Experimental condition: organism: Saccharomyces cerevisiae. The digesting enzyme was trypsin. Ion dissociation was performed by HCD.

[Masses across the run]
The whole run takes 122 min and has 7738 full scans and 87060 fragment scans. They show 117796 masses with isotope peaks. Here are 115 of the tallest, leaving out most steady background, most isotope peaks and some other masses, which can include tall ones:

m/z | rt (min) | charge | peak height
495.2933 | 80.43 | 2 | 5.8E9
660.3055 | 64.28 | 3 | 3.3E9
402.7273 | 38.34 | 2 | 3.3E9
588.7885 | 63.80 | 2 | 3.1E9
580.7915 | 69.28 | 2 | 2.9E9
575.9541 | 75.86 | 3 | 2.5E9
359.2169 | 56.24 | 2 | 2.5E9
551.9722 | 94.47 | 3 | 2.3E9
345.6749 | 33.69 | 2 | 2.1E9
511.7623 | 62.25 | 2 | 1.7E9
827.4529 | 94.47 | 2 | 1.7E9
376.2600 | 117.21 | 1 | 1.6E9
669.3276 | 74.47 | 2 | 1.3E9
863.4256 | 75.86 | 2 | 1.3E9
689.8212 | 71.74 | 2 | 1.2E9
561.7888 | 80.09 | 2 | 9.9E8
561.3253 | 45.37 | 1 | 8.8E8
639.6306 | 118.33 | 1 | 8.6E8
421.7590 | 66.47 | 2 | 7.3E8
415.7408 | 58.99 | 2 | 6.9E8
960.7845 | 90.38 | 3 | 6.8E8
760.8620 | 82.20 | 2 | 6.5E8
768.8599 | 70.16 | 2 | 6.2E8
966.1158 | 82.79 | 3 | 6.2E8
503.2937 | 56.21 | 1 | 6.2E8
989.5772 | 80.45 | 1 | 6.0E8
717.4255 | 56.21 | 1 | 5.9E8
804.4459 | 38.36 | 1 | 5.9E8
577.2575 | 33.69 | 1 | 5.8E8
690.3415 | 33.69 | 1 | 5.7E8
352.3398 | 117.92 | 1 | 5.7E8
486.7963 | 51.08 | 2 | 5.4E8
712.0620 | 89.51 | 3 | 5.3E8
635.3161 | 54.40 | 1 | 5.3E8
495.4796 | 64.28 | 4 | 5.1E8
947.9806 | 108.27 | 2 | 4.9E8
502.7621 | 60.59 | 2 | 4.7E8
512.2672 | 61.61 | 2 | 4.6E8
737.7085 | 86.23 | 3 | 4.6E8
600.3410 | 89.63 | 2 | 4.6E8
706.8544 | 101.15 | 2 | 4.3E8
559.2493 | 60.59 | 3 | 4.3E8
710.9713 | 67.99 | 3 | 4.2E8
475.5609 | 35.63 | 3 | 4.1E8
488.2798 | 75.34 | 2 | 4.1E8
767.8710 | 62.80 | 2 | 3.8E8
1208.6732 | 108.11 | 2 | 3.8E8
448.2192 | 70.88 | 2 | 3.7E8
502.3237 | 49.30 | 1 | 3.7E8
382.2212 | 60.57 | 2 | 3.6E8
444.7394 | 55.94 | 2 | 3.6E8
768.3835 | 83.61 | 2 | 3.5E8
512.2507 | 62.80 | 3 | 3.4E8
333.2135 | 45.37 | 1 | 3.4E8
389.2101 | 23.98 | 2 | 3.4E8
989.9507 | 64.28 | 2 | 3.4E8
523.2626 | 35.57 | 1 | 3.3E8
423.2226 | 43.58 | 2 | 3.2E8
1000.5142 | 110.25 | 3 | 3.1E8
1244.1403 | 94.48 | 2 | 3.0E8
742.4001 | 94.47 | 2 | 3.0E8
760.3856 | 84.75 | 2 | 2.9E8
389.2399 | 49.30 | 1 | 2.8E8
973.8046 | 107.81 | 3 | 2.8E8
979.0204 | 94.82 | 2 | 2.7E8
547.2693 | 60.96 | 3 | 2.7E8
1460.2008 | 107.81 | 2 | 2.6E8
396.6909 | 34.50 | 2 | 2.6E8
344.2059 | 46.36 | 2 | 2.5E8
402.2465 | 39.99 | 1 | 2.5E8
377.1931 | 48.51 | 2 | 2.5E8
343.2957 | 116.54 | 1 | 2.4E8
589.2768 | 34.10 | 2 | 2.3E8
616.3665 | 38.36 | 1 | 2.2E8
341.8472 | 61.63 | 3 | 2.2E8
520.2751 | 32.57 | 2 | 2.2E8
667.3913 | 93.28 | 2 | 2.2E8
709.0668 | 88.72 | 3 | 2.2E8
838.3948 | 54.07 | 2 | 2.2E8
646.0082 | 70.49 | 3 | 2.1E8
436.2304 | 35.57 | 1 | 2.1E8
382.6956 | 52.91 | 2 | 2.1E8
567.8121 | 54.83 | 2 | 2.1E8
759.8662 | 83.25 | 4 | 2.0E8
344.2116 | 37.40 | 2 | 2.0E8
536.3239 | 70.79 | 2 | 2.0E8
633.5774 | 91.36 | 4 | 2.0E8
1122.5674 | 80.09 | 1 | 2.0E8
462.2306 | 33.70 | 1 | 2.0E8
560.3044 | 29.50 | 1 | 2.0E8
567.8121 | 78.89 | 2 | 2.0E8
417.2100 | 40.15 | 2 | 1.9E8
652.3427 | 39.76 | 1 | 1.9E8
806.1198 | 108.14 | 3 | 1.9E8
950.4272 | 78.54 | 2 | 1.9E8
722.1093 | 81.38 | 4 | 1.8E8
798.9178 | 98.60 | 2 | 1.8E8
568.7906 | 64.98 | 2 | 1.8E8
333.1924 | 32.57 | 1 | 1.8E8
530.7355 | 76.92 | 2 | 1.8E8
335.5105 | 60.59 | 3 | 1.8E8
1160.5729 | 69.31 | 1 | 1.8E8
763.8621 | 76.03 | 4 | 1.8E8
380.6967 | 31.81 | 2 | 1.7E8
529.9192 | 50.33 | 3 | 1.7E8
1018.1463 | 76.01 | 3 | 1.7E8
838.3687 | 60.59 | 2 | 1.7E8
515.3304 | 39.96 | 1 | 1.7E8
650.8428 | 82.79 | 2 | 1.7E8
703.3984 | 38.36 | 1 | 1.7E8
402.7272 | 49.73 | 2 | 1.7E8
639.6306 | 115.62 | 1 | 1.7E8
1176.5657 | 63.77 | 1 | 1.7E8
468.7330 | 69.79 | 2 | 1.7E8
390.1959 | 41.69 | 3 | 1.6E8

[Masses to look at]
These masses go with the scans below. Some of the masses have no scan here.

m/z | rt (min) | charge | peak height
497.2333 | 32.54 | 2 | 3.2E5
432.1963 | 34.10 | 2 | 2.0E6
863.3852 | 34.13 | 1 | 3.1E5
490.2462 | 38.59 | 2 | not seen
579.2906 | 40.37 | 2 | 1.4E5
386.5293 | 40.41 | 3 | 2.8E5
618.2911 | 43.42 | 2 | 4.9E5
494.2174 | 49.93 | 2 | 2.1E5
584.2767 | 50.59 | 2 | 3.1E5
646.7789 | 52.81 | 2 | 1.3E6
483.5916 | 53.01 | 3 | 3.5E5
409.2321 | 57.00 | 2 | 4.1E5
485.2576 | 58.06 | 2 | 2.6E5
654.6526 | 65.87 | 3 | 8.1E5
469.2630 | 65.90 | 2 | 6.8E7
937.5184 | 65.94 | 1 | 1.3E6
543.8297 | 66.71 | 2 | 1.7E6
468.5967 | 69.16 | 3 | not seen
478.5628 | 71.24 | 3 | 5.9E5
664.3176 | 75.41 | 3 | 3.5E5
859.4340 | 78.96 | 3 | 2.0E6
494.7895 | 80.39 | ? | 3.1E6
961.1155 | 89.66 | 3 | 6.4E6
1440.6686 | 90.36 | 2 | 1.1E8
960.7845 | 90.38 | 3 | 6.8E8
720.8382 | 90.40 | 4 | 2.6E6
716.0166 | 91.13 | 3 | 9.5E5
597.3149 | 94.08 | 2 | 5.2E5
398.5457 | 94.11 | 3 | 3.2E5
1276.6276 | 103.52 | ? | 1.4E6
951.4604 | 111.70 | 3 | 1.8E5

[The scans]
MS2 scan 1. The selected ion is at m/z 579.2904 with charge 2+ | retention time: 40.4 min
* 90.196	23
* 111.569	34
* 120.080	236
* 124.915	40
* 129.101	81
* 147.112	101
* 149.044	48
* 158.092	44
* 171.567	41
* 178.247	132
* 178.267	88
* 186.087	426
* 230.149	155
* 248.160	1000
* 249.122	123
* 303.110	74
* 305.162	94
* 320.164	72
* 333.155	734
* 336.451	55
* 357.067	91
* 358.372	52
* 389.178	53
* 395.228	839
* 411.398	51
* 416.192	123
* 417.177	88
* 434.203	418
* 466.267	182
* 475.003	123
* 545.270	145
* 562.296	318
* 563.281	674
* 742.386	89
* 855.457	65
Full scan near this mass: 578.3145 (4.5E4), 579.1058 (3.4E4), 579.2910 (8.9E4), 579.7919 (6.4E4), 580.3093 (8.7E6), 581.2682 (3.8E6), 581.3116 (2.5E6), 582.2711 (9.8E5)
Candidate: C[+71.0371]QISAHSNVK (good)
Matched peaks: {"y_1": 147.112, "y_7": 742.386, "y_8": 855.457, "b_2": 303.110, "b_3": 416.192, "y_1-H2O": 129.101}

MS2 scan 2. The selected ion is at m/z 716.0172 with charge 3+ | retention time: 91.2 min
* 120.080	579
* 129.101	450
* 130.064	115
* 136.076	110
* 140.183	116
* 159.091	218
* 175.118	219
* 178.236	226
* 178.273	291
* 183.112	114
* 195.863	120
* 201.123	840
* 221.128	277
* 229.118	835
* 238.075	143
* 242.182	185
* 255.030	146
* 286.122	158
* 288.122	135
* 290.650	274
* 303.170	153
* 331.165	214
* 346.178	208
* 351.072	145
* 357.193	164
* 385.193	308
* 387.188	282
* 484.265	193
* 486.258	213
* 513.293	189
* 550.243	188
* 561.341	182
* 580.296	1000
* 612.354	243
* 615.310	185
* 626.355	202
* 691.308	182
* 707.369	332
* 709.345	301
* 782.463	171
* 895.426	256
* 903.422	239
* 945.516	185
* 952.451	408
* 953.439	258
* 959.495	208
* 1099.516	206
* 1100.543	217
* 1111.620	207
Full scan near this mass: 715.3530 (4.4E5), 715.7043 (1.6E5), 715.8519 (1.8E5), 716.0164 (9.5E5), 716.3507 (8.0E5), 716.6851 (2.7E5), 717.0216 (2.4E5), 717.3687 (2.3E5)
Candidate: VELKDSVFEFGWEPHGNR (good)
Matched peaks: {"y_1": 175.118, "y_3": 346.178, "y_5": 580.296, "y_5 2+": 290.650, "y_6": 709.345, "y_7": 895.426, "y_8": 952.451, "y_9": 1099.516, "b_2": 229.118, "a_2": 201.123, "internal ELKD": 486.258, "internal WEPH": 550.243, "immonium F": 120.080, "immonium W": 159.091}

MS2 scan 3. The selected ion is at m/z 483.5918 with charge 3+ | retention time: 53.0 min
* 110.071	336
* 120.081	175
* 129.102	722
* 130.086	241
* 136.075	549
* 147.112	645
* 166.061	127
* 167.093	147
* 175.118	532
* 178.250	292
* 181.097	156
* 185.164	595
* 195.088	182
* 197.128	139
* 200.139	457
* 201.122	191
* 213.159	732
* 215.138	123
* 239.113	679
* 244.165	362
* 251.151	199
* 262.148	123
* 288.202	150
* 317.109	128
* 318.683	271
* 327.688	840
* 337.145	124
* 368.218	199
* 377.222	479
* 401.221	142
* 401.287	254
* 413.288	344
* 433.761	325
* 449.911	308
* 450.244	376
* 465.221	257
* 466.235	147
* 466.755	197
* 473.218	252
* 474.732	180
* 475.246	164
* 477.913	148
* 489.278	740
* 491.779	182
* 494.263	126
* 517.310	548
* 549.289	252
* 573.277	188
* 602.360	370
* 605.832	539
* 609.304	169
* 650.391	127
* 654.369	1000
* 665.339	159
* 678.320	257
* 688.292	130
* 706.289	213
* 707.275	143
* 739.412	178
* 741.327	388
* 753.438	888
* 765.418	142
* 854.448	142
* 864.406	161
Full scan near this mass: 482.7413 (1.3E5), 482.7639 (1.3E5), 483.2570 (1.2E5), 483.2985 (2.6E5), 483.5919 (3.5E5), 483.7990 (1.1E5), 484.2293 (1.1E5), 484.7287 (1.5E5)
Candidate: THLDKDHLSLNR (firm)
Matched peaks: {"y_1": 175.118, "y_4": 489.278, "y_5": 602.360, "y_6": 739.412, "y_7": 854.448, "y_8 2+": 491.779, "y_9 2+": 549.289, "y_10 2+": 605.832, "y_11 3+": 449.911, "b_2": 239.113, "precursor-NH3 3+": 477.913, "immonium H": 110.071, "y_11 3+ 13C": 450.244}

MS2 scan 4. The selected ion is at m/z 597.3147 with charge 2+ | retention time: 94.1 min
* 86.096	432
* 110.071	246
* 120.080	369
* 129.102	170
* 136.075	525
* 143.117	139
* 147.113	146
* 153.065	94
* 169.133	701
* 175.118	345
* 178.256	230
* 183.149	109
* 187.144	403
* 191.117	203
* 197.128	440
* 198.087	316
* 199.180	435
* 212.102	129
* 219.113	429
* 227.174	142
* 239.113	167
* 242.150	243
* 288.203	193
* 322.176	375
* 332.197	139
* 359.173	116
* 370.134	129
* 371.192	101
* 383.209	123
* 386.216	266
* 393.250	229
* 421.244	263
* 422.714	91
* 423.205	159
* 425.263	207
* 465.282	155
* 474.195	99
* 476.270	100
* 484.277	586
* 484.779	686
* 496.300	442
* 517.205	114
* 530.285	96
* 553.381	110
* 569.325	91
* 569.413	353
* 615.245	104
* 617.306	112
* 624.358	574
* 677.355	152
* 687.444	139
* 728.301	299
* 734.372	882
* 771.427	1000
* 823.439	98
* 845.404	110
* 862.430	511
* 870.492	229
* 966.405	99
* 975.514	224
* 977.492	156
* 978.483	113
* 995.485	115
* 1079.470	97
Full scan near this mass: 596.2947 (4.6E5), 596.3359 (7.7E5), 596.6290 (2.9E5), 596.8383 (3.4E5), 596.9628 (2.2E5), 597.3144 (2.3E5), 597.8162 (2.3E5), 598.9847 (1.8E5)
Candidate: FALQGFFAHR (firm)
Matched peaks: {"y_1": 175.118, "y_3": 383.209, "y_4": 530.285, "y_5": 677.355, "y_6": 734.372, "y_7": 862.430, "y_8": 975.514, "b_2": 219.113, "b_3": 332.197, "y_6-NH3 2+": 359.173, "y_7-NH3": 845.404, "y_7-NH3 2+": 423.205, "a_2": 191.117, "immonium L/I": 86.096, "immonium H": 110.071, "immonium F": 120.080}

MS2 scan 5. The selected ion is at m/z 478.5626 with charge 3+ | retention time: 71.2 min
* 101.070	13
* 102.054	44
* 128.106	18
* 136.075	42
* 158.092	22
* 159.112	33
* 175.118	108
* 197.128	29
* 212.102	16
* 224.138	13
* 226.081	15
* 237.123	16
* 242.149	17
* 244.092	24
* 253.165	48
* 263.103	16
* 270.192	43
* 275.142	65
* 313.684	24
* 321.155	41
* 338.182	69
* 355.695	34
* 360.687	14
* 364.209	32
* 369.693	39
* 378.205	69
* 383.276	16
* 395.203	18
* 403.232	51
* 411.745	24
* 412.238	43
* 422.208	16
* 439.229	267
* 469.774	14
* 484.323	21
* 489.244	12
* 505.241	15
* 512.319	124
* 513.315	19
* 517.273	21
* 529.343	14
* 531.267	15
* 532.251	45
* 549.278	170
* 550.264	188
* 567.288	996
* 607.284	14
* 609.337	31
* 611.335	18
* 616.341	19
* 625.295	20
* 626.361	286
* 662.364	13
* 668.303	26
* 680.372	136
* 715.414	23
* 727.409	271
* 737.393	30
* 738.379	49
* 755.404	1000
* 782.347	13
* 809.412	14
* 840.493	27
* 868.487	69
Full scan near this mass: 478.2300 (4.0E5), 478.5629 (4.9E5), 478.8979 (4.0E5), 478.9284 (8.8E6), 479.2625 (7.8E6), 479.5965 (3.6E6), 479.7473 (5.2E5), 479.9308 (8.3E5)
Candidate: unidentified

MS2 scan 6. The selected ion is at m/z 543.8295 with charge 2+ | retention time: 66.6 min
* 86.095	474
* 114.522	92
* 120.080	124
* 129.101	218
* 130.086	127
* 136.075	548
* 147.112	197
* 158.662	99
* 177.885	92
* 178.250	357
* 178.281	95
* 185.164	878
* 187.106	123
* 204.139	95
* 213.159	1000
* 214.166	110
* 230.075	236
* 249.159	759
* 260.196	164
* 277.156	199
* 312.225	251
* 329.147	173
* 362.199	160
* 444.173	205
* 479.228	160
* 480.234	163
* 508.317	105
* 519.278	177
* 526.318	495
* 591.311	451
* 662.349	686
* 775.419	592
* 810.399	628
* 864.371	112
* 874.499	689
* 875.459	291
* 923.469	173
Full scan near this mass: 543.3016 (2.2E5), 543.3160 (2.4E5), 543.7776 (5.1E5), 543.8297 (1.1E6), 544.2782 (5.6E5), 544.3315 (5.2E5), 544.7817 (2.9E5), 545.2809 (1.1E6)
Candidate: VIVLAGTAGTGK (firm)
Matched peaks: {"y_1": 147.112, "y_4": 362.199, "y_7": 591.311, "y_8": 662.349, "y_9": 775.419, "y_10": 874.499, "b_2": 213.159, "b_3": 312.225, "y_1-H2O": 129.101, "y_1-NH3": 130.086, "y_2-NH3": 187.106, "a_2": 185.164, "immonium L/I": 86.095}

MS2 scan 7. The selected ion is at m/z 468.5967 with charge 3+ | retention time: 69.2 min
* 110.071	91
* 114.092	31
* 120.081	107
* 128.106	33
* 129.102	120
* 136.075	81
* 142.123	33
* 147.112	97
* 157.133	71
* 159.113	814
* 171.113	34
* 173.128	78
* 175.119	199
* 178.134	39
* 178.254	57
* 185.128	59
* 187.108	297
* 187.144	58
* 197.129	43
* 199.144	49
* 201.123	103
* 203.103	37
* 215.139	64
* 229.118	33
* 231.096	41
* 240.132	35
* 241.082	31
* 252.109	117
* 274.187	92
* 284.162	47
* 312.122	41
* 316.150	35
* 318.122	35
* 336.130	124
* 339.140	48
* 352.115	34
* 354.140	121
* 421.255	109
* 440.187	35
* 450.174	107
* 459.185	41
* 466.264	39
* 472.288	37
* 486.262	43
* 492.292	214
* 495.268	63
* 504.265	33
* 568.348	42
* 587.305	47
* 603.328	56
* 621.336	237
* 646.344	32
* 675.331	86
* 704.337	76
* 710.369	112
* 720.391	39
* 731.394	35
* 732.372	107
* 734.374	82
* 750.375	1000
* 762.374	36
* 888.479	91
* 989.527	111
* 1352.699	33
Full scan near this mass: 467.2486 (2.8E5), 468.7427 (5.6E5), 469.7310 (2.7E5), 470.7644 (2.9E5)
Candidate: ITSLTGELENAKK (good)
Matched peaks: {"y_1": 147.112, "y_8": 888.479, "y_9": 989.527, "y_9 2+": 495.268, "b_2": 215.139, "y_1-H2O": 129.102, "y_9-H2O 2+": 486.262, "b_2-H2O": 197.129, "b_3-H2O": 284.162, "a_2": 187.144}

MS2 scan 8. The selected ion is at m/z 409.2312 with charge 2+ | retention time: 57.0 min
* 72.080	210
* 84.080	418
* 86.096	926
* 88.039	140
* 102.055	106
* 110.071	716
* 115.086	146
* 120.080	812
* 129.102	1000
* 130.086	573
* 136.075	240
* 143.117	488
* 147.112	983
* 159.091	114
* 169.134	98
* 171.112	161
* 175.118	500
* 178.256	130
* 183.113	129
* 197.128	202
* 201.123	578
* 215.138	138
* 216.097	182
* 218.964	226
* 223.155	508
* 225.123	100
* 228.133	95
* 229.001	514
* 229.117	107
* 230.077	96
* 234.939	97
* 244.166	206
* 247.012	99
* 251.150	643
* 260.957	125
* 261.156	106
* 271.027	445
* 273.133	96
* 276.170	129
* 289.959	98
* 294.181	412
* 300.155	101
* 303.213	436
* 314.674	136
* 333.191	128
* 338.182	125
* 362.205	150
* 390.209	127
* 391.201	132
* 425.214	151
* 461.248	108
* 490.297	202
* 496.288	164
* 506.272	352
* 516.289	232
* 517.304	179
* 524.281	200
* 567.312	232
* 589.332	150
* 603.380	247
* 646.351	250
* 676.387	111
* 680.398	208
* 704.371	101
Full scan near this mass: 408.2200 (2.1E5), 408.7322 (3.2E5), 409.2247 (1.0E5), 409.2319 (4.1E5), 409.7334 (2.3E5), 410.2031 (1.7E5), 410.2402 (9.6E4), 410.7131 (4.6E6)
Candidate: HLSSVFK (firm)
Matched peaks: {"y_1": 147.112, "y_2": 294.181, "y_5": 567.312, "y_6": 680.398, "b_2": 251.150, "b_3": 338.182, "b_4": 425.214, "b_5": 524.281, "y_1-H2O": 129.102, "y_1-NH3": 130.086, "y_2-H2O": 276.170, "b_5-H2O": 506.272, "a_2": 223.155, "a_5": 496.288, "internal LS-H2O": 183.113, "internal LS": 201.123, "immonium V": 72.080, "immonium K-NH3": 84.080, "immonium L/I": 86.096, "immonium H": 110.071, "immonium F": 120.080}

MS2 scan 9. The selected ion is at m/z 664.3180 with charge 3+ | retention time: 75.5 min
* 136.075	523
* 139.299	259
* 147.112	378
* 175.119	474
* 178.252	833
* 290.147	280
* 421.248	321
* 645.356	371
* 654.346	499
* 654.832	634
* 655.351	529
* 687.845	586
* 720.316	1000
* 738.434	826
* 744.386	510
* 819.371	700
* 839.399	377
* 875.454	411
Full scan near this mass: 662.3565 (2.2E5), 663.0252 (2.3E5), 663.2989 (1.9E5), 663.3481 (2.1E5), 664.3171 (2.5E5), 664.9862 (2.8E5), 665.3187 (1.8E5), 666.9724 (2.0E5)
Candidate: ENEMLAQDKLVAETEDR (good)
Matched peaks: {"y_1": 175.119, "y_2": 290.147, "y_6": 720.316, "y_12 2+": 687.845, "y_13 2+": 744.386}

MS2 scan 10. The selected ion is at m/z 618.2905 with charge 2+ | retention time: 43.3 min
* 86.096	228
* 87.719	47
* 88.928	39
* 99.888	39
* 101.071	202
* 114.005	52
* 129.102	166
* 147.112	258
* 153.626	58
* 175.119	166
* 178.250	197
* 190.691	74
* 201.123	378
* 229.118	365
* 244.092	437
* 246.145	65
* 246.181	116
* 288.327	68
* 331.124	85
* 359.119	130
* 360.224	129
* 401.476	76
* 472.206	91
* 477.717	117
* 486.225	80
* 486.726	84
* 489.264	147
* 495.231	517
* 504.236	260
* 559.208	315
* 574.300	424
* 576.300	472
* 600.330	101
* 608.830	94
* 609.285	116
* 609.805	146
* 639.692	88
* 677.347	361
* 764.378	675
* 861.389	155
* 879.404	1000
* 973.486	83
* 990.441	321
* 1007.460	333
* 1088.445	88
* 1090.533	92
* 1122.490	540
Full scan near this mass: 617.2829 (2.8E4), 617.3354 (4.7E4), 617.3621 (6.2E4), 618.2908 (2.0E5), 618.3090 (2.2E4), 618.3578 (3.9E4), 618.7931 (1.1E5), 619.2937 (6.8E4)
Candidate: LDQDSTSENVK (firm)
Matched peaks: {"y_1": 147.112, "y_2": 246.181, "y_3": 360.224, "y_4": 489.264, "y_5": 576.300, "y_6": 677.347, "y_7": 764.378, "y_8": 879.404, "y_9": 1007.460, "y_9 2+": 504.236, "y_10": 1122.490, "b_2": 229.118, "b_4": 472.206, "y_1-H2O": 129.102, "y_8-H2O": 861.389, "y_9-NH3": 990.441, "y_9-H2O 2+": 495.231, "a_2": 201.123, "precursor-H2O 2+": 609.285, "internal DQ": 244.092, "internal QDS": 331.124, "internal DQD": 359.119, "immonium L/I": 86.096, "immonium Q": 101.071}

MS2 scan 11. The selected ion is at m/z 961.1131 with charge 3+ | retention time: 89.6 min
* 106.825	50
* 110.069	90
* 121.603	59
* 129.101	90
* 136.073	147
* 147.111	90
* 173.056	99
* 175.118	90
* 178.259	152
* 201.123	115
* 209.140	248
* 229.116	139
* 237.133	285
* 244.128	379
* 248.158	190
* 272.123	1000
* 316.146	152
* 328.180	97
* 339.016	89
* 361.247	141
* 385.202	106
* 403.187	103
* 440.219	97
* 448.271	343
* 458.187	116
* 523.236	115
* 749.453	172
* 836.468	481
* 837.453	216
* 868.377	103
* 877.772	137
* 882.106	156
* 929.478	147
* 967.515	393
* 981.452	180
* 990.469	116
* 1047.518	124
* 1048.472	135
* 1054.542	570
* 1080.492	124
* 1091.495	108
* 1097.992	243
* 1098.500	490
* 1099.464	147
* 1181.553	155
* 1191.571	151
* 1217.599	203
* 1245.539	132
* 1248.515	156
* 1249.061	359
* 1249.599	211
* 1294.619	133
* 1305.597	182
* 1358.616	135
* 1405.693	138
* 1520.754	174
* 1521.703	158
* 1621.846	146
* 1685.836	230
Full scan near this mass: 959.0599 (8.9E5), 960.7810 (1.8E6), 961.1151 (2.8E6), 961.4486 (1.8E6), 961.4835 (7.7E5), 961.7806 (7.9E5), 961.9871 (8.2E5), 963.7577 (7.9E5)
Candidate: DGVLDSVTDQ(+0.98)DSKDSTYSMSSTLSLTK (fair)
Matched peaks: {"y_1": 147.111, "y_2": 248.158, "y_3": 361.247, "y_4": 448.271, "y_7": 749.453, "y_8": 836.468, "y_9": 967.515, "y_10": 1054.542, "y_11": 1217.599, "y_13": 1405.693, "y_18 2+": 990.469, "y_20 2+": 1098.500, "y_23 2+": 1249.061, "y_24 2+": 1305.597, "b_2": 173.056, "b_3": 272.123, "b_4": 385.202, "y_1-H2O": 129.101, "y_18-H2O 2+": 981.452, "a_3": 244.128, "internal VT": 201.123, "internal LD": 229.116, "immonium Y": 136.073}

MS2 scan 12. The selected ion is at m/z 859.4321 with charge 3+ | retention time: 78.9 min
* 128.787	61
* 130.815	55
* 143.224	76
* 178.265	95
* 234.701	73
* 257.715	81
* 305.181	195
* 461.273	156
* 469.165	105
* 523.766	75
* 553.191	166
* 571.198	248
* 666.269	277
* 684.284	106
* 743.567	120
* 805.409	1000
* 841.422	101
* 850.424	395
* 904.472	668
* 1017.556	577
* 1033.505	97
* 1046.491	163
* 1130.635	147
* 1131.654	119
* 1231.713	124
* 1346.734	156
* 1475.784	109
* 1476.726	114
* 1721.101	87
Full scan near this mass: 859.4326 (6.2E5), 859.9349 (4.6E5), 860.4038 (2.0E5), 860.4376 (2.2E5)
Candidate: DLAQAGFRQNEDTLLVGATDGVGTK (good)
Matched peaks: {"y_3": 305.181, "y_5": 461.273, "y_9": 805.409, "y_10": 904.472, "y_11": 1017.556, "y_12": 1130.635, "y_13": 1231.713, "y_14": 1346.734, "y_15": 1475.784, "y_17-H2O 2+": 850.424, "b_8-H2O": 841.422}

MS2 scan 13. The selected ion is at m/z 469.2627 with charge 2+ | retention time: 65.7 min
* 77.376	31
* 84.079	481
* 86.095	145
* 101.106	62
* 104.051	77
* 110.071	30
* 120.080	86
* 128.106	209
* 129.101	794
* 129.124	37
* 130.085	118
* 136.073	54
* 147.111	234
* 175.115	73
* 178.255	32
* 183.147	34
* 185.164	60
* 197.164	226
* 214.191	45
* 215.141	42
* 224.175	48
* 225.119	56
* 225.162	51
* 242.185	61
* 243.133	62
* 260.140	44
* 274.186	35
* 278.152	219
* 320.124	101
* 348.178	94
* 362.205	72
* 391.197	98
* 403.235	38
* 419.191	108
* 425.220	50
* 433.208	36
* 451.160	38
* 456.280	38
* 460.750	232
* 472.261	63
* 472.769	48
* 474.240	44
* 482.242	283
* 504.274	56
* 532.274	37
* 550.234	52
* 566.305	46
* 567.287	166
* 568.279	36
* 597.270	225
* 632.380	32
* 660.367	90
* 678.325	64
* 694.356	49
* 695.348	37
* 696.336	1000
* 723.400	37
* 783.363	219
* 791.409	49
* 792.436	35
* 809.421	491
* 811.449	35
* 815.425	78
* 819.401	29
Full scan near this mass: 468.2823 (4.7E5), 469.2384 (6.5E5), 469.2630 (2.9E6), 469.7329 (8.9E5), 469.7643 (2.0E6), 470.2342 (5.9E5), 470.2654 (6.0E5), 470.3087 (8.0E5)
Candidate: KIVDGFMK (firm)
Matched peaks: {"y_1": 147.111, "y_2": 278.152, "y_3": 425.220, "y_4": 482.242, "y_5": 597.270, "y_6": 696.336, "y_7": 809.421, "b_2": 242.185, "b_4": 456.280, "b_6": 660.367, "b_7": 791.409, "y_1-H2O": 129.101, "y_1-NH3": 130.085, "y_2-H2O": 260.140, "y_6-H2O": 678.325, "b_2-H2O": 224.175, "b_2-NH3": 225.162, "a_1": 101.106, "a_2": 214.191, "precursor-NH3 2+": 460.750, "internal DGF": 320.124, "internal VDGF": 419.191, "internal DGFM": 451.160, "immonium K-NH3": 84.079, "immonium L/I": 86.095, "immonium M": 104.051, "immonium F": 120.080}

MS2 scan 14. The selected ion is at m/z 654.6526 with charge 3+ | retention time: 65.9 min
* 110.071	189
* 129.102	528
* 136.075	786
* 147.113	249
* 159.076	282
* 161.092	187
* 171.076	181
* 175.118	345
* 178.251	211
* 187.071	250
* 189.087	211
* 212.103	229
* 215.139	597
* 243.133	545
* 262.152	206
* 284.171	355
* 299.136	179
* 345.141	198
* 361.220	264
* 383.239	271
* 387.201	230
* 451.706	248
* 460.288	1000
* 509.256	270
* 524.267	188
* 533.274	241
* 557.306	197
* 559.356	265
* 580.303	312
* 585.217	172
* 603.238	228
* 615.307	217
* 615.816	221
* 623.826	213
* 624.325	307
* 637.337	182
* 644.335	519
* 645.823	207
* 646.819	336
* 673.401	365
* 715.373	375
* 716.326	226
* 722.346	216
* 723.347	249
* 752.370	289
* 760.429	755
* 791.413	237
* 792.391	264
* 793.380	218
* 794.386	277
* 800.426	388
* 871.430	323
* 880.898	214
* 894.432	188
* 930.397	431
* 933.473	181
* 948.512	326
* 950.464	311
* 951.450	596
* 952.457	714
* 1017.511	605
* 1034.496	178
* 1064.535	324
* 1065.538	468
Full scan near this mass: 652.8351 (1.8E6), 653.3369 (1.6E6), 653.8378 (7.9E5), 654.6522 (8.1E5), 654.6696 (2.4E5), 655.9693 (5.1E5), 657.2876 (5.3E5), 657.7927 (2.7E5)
Candidate: AGSEEEISPNSTSNVVVSR (firm)
Matched peaks: {"y_1": 175.118, "y_2": 262.152, "y_3": 361.220, "y_4": 460.288, "y_5": 559.356, "y_6": 673.401, "y_7": 760.429, "y_9": 948.512, "y_11 2+": 580.303, "y_12 2+": 623.826, "b_4": 345.141, "y_12-NH3 2+": 615.307, "b_6-H2O": 585.217, "internal SPN": 299.136, "y_12 2+ 13C": 624.325}

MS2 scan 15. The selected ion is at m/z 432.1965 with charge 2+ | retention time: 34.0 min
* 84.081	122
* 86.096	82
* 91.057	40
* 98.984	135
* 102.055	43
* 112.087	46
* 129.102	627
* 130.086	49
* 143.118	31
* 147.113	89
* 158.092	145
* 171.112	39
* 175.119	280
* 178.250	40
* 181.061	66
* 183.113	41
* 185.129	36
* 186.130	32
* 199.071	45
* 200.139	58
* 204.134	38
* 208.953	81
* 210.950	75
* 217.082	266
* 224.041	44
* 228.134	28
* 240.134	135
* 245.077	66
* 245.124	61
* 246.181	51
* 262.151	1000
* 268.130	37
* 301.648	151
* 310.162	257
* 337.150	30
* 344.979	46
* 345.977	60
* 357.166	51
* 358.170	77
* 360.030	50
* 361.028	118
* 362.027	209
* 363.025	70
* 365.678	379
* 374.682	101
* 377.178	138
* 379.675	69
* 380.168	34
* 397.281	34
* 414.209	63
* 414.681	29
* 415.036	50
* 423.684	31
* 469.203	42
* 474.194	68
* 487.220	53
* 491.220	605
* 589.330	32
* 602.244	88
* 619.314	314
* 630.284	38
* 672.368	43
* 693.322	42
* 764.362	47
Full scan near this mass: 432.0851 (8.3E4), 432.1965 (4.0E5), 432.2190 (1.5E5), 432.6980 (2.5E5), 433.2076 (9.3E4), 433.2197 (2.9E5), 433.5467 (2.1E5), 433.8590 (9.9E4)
Candidate: DEKNDSR (firm)
Matched peaks: {"y_1": 175.119, "y_2": 262.151, "y_3": 377.178, "y_4": 491.220, "y_5": 619.314, "y_5 2+": 310.162, "y_6 2+": 374.682, "b_2": 245.077, "b_4": 487.220, "b_5": 602.244, "y_1-NH3": 158.092, "y_2-NH3": 245.124, "y_4-NH3": 474.194, "y_5-NH3 2+": 301.648, "y_6-H2O 2+": 365.678, "b_4-H2O": 469.203, "a_2": 217.082, "precursor-NH3 2+": 423.684, "internal KND": 358.170, "immonium K-NH3": 84.081, "immonium E": 102.055, "immonium R-NH3": 112.087}

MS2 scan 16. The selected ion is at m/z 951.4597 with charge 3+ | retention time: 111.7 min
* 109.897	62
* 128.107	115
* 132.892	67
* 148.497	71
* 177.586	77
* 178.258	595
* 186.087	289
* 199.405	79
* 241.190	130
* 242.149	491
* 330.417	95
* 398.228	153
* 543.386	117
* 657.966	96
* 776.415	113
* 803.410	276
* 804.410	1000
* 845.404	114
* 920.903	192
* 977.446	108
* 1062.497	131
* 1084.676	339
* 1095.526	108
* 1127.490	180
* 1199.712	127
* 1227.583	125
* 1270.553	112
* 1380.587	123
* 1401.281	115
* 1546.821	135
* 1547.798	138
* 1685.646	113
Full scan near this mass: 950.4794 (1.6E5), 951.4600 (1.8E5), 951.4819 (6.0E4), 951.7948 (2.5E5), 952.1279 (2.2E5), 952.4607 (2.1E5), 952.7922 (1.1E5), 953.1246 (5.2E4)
Candidate: GQLTTVEGLLSEMIDDLSQDQEM(+15.99)RK (tentative); or GQLTTVEGLLSEM(+15.99)IDDLSQDQEMRK (speculative)
Matched peaks under the best match: {"y_15 2+": 920.903, "y_16 2+": 977.446, "y_18 2+": 1062.497, "b_2": 186.087}

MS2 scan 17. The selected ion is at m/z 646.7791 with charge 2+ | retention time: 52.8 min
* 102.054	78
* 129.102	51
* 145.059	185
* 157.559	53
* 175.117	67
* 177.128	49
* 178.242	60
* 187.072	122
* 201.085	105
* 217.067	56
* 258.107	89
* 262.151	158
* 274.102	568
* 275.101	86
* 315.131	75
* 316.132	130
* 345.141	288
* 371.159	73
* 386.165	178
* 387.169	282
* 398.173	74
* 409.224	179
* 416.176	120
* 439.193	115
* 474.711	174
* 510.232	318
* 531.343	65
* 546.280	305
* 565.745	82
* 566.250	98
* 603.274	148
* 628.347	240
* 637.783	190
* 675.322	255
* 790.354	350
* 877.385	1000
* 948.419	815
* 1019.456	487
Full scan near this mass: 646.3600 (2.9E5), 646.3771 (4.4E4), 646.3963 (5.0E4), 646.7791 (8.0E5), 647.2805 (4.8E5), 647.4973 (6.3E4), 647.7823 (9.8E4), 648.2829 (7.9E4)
Candidate: SGEAASDEHFSR (firm)
Matched peaks: {"y_1": 175.117, "y_2": 262.151, "y_3": 409.224, "y_4": 546.280, "y_5": 675.322, "y_6": 790.354, "y_7": 877.385, "y_7 2+": 439.193, "y_8": 948.419, "y_8 2+": 474.711, "y_9": 1019.456, "y_9 2+": 510.232, "y_11 2+": 603.274, "b_2": 145.059, "b_3": 274.102, "b_4": 345.141, "b_5": 416.176, "y_6-NH3 2+": 387.169, "y_10-H2O 2+": 565.745, "b_5-H2O": 398.173, "precursor-H2O 2+": 637.783, "internal GE": 187.072, "internal EA": 201.085, "internal GEA": 258.107, "immonium E": 102.054, "y_10-H2O 2+ 13C": 566.250}

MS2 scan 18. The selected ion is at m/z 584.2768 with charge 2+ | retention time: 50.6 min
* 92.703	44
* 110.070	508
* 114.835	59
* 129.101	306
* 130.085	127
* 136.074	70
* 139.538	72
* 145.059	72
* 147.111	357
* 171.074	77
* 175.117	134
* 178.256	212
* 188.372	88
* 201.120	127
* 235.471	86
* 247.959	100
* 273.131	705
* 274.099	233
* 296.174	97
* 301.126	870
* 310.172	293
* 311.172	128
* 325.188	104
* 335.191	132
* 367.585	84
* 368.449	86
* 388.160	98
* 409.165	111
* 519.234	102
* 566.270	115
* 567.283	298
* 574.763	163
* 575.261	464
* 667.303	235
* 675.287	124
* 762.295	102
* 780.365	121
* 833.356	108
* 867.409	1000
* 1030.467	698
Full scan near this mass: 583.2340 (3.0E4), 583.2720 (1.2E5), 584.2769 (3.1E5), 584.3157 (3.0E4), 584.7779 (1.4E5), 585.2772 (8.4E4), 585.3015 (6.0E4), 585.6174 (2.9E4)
Candidate: HYSLC[+71.0371]SASTK (good)
Matched peaks: {"y_1": 147.111, "y_3": 335.191, "y_6": 667.303, "y_8": 867.409, "y_9": 1030.467, "b_2": 301.126, "b_3": 388.160, "b_5": 675.287, "b_7": 833.356, "y_1-H2O": 129.101, "y_1-NH3": 130.085, "a_2": 273.131, "precursor-H2O 2+": 575.261, "internal SL": 201.120, "immonium H": 110.070, "immonium Y": 136.074}

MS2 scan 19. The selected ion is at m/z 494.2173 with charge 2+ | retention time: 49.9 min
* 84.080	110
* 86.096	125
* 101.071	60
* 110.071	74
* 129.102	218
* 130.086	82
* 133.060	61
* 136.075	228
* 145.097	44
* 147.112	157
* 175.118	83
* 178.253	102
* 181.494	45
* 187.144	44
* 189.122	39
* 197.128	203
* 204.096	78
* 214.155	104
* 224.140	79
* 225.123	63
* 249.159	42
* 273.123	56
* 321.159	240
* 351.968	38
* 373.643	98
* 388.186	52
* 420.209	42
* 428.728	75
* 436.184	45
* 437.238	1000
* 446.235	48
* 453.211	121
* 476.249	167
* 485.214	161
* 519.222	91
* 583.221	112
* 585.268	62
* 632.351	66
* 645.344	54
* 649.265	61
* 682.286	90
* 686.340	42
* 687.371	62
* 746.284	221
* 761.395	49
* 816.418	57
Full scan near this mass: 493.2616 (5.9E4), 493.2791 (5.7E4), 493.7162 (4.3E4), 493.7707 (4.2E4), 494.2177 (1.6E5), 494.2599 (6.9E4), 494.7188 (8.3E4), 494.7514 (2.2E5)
Candidate: QLYM[+15.9949]DC[+71.0371]K (good)
Matched peaks: {"y_1": 147.112, "y_2": 321.159, "y_3": 436.184, "y_4": 583.221, "y_5": 746.284, "y_5 2+": 373.643, "y_1-H2O": 129.102, "y_1-NH3": 130.086, "y_4-CH4SO": 519.222, "y_5-CH4SO": 682.286, "b_2-H2O": 224.140, "b_2-NH3": 225.123, "b_3-NH3": 388.186, "b_5-H2O": 649.265, "a_1": 101.071, "a_2": 214.155, "precursor-H2O 2+": 485.214, "immonium K-NH3": 84.080, "immonium L/I": 86.096, "immonium Y": 136.075}

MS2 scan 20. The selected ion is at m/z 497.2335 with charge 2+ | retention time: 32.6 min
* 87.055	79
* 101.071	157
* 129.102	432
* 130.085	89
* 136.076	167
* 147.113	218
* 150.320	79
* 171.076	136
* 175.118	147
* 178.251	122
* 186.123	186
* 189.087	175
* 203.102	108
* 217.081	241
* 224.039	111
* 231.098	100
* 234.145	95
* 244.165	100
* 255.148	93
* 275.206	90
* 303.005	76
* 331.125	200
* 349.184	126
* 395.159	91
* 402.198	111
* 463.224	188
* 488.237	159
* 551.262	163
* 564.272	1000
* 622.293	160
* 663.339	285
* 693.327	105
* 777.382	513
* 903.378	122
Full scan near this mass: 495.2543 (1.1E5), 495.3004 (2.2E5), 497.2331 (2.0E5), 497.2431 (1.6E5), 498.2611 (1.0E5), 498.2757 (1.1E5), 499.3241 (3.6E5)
Candidate: TDNVTNSSR (firm)
Matched peaks: {"y_1": 175.118, "y_3": 349.184, "y_4": 463.224, "y_5": 564.272, "y_6": 663.339, "y_7": 777.382, "b_2": 217.081, "b_3": 331.125, "a_2": 189.087, "internal VTNS": 402.198, "immonium N": 87.055}

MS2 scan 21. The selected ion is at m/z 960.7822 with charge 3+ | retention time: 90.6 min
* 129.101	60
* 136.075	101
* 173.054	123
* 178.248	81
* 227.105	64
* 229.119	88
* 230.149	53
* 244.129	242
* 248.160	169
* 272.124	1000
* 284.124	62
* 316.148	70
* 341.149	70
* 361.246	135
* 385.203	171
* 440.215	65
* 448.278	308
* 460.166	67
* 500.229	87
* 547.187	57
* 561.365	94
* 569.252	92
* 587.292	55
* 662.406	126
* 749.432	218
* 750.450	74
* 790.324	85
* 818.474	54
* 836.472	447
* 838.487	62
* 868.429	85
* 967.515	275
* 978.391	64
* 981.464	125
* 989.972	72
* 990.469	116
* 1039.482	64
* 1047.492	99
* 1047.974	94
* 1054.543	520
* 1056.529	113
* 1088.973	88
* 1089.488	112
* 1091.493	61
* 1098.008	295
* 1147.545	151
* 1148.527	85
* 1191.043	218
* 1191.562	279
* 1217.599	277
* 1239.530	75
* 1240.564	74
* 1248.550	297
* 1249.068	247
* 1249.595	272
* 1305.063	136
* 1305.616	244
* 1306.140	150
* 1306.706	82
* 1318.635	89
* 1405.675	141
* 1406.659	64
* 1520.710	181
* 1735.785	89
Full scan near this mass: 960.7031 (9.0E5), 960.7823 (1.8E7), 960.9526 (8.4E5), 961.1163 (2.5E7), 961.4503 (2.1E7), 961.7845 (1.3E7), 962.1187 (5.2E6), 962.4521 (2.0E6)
Candidate: DGVLDSVTDQDSKDSTYSMSSTLSLTK (firm)
Matched peaks: {"y_2": 248.160, "y_3": 361.246, "y_4": 448.278, "y_5": 561.365, "y_6": 662.406, "y_7": 749.432, "y_8": 836.472, "y_9": 967.515, "y_10": 1054.543, "y_11": 1217.599, "y_12": 1318.635, "y_13": 1405.675, "y_14": 1520.710, "y_16 2+": 868.429, "y_18 2+": 989.972, "y_19 2+": 1047.492, "y_20 2+": 1098.008, "y_21 2+": 1147.545, "y_22 2+": 1191.043, "y_23 2+": 1248.550, "b_2": 173.054, "b_3": 272.124, "b_4": 385.203, "b_5": 500.229, "y_1-H2O": 129.101, "y_2-H2O": 230.149, "y_8-H2O": 818.474, "y_18-NH3 2+": 981.464, "y_20-NH3 2+": 1089.488, "b_6-H2O": 569.252, "a_3": 244.129, "internal LD": 229.119, "internal LDS": 316.148, "internal TDQD": 460.166, "immonium Y": 136.075, "y_18 2+ 13C": 990.469}

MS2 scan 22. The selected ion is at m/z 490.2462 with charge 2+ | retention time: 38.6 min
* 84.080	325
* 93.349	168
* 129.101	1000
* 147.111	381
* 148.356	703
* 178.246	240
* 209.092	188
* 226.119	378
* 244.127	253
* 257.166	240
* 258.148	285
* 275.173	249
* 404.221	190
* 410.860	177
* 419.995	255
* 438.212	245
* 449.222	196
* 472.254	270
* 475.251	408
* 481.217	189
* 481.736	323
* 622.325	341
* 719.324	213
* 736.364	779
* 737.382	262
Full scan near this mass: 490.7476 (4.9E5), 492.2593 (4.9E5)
Candidate: DKNFAEQK (firm)
Matched peaks: {"y_1": 147.111, "y_2": 275.173, "y_3": 404.221, "y_4": 475.251, "y_5": 622.325, "y_6": 736.364, "b_2": 244.127, "y_2-NH3": 258.148, "y_6-NH3": 719.324, "b_2-H2O": 226.119, "precursor-NH3 2+": 481.736, "immonium K-NH3": 84.080}

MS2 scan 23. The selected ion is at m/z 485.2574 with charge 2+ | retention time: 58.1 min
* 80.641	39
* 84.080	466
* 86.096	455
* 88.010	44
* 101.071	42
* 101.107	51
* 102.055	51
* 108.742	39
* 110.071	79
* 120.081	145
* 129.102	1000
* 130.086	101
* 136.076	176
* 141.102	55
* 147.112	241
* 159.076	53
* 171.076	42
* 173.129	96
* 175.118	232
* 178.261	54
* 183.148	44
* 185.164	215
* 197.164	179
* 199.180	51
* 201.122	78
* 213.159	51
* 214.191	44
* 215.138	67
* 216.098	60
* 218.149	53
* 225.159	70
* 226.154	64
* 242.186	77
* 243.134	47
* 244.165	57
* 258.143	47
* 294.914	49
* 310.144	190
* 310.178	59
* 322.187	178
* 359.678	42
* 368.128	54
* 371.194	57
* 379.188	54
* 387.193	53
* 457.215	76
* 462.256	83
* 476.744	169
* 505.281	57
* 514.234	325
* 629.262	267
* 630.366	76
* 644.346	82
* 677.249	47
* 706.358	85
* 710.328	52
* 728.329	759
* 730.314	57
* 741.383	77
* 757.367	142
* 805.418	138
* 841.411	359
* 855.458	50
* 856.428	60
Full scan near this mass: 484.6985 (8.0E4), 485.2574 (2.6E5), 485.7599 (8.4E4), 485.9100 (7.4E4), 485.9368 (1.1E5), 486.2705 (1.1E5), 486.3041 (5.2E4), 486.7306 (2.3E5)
Relative to scan 13, the neutral mass is about 31.99 Da heavier. Recurring here: that scan's b_2 and y_1. Moved by the same mass: scan 13's y_2 to 310.144, y_3 to 457.215, y_4 to 514.234, y_5 to 629.262, y_6 to 728.329.
Candidate: KIVDGFM(+31.99)K (good)
Matched peaks: {"y_1": 147.112, "y_2": 310.144, "y_3": 457.215, "y_4": 514.234, "y_5": 629.262, "y_6": 728.329, "y_7": 841.411, "b_2": 242.186, "y_1-H2O": 129.102, "y_1-NH3": 130.086, "y_6-H2O": 710.328, "b_2-NH3": 225.159, "a_1": 101.107, "a_2": 214.191, "precursor-NH3 2+": 476.744, "internal IV-CO": 185.164, "internal IV": 213.159, "internal GFM(+31.99)": 368.128, "immonium K-NH3": 84.080, "immonium L/I": 86.096, "immonium F": 120.081}

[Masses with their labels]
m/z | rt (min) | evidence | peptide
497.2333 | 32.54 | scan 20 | TDNVTNSSR
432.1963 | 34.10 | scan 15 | DEKNDSR
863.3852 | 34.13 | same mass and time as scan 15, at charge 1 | DEKNDSR
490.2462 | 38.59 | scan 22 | DKNFAEQK
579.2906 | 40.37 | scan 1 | C[+71.0371]QISAHSNVK
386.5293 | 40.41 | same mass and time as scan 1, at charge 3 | C[+71.0371]QISAHSNVK
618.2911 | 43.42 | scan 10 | LDQDSTSENVK
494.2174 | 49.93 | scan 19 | QLYM[+15.9949]DC[+71.0371]K
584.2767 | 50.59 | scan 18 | HYSLC[+71.0371]SASTK
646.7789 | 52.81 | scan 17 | SGEAASDEHFSR
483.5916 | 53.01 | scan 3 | THLDKDHLSLNR
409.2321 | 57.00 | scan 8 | HLSSVFK
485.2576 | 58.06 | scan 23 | KIVDGFM(+31.99)K
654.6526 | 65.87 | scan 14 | AGSEEEISPNSTSNVVVSR
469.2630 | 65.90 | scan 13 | KIVDGFMK
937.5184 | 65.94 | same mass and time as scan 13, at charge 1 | KIVDGFMK
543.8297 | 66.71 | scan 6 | VIVLAGTAGTGK
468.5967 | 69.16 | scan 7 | ITSLTGELENAKK
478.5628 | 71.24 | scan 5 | unknown
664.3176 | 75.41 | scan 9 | ENEMLAQDKLVAETEDR
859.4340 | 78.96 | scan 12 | DLAQAGFRQNEDTLLVGATDGVGTK
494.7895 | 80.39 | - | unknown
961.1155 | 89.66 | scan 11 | DGVLDSVTDQ(+0.98)DSKDSTYSMSSTLSLTK (uncertain)
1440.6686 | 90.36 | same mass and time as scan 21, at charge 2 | DGVLDSVTDQDSKDSTYSMSSTLSLTK
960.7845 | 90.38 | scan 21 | DGVLDSVTDQDSKDSTYSMSSTLSLTK
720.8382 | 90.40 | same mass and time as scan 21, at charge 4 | DGVLDSVTDQDSKDSTYSMSSTLSLTK
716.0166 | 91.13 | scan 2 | VELKDSVFEFGWEPHGNR
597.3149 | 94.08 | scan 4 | FALQGFFAHR
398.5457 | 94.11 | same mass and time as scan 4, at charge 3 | FALQGFFAHR
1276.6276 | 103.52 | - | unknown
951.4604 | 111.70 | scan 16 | GQLTTVEGLLSEMIDDLSQDQEM(+15.99)RK (uncertain)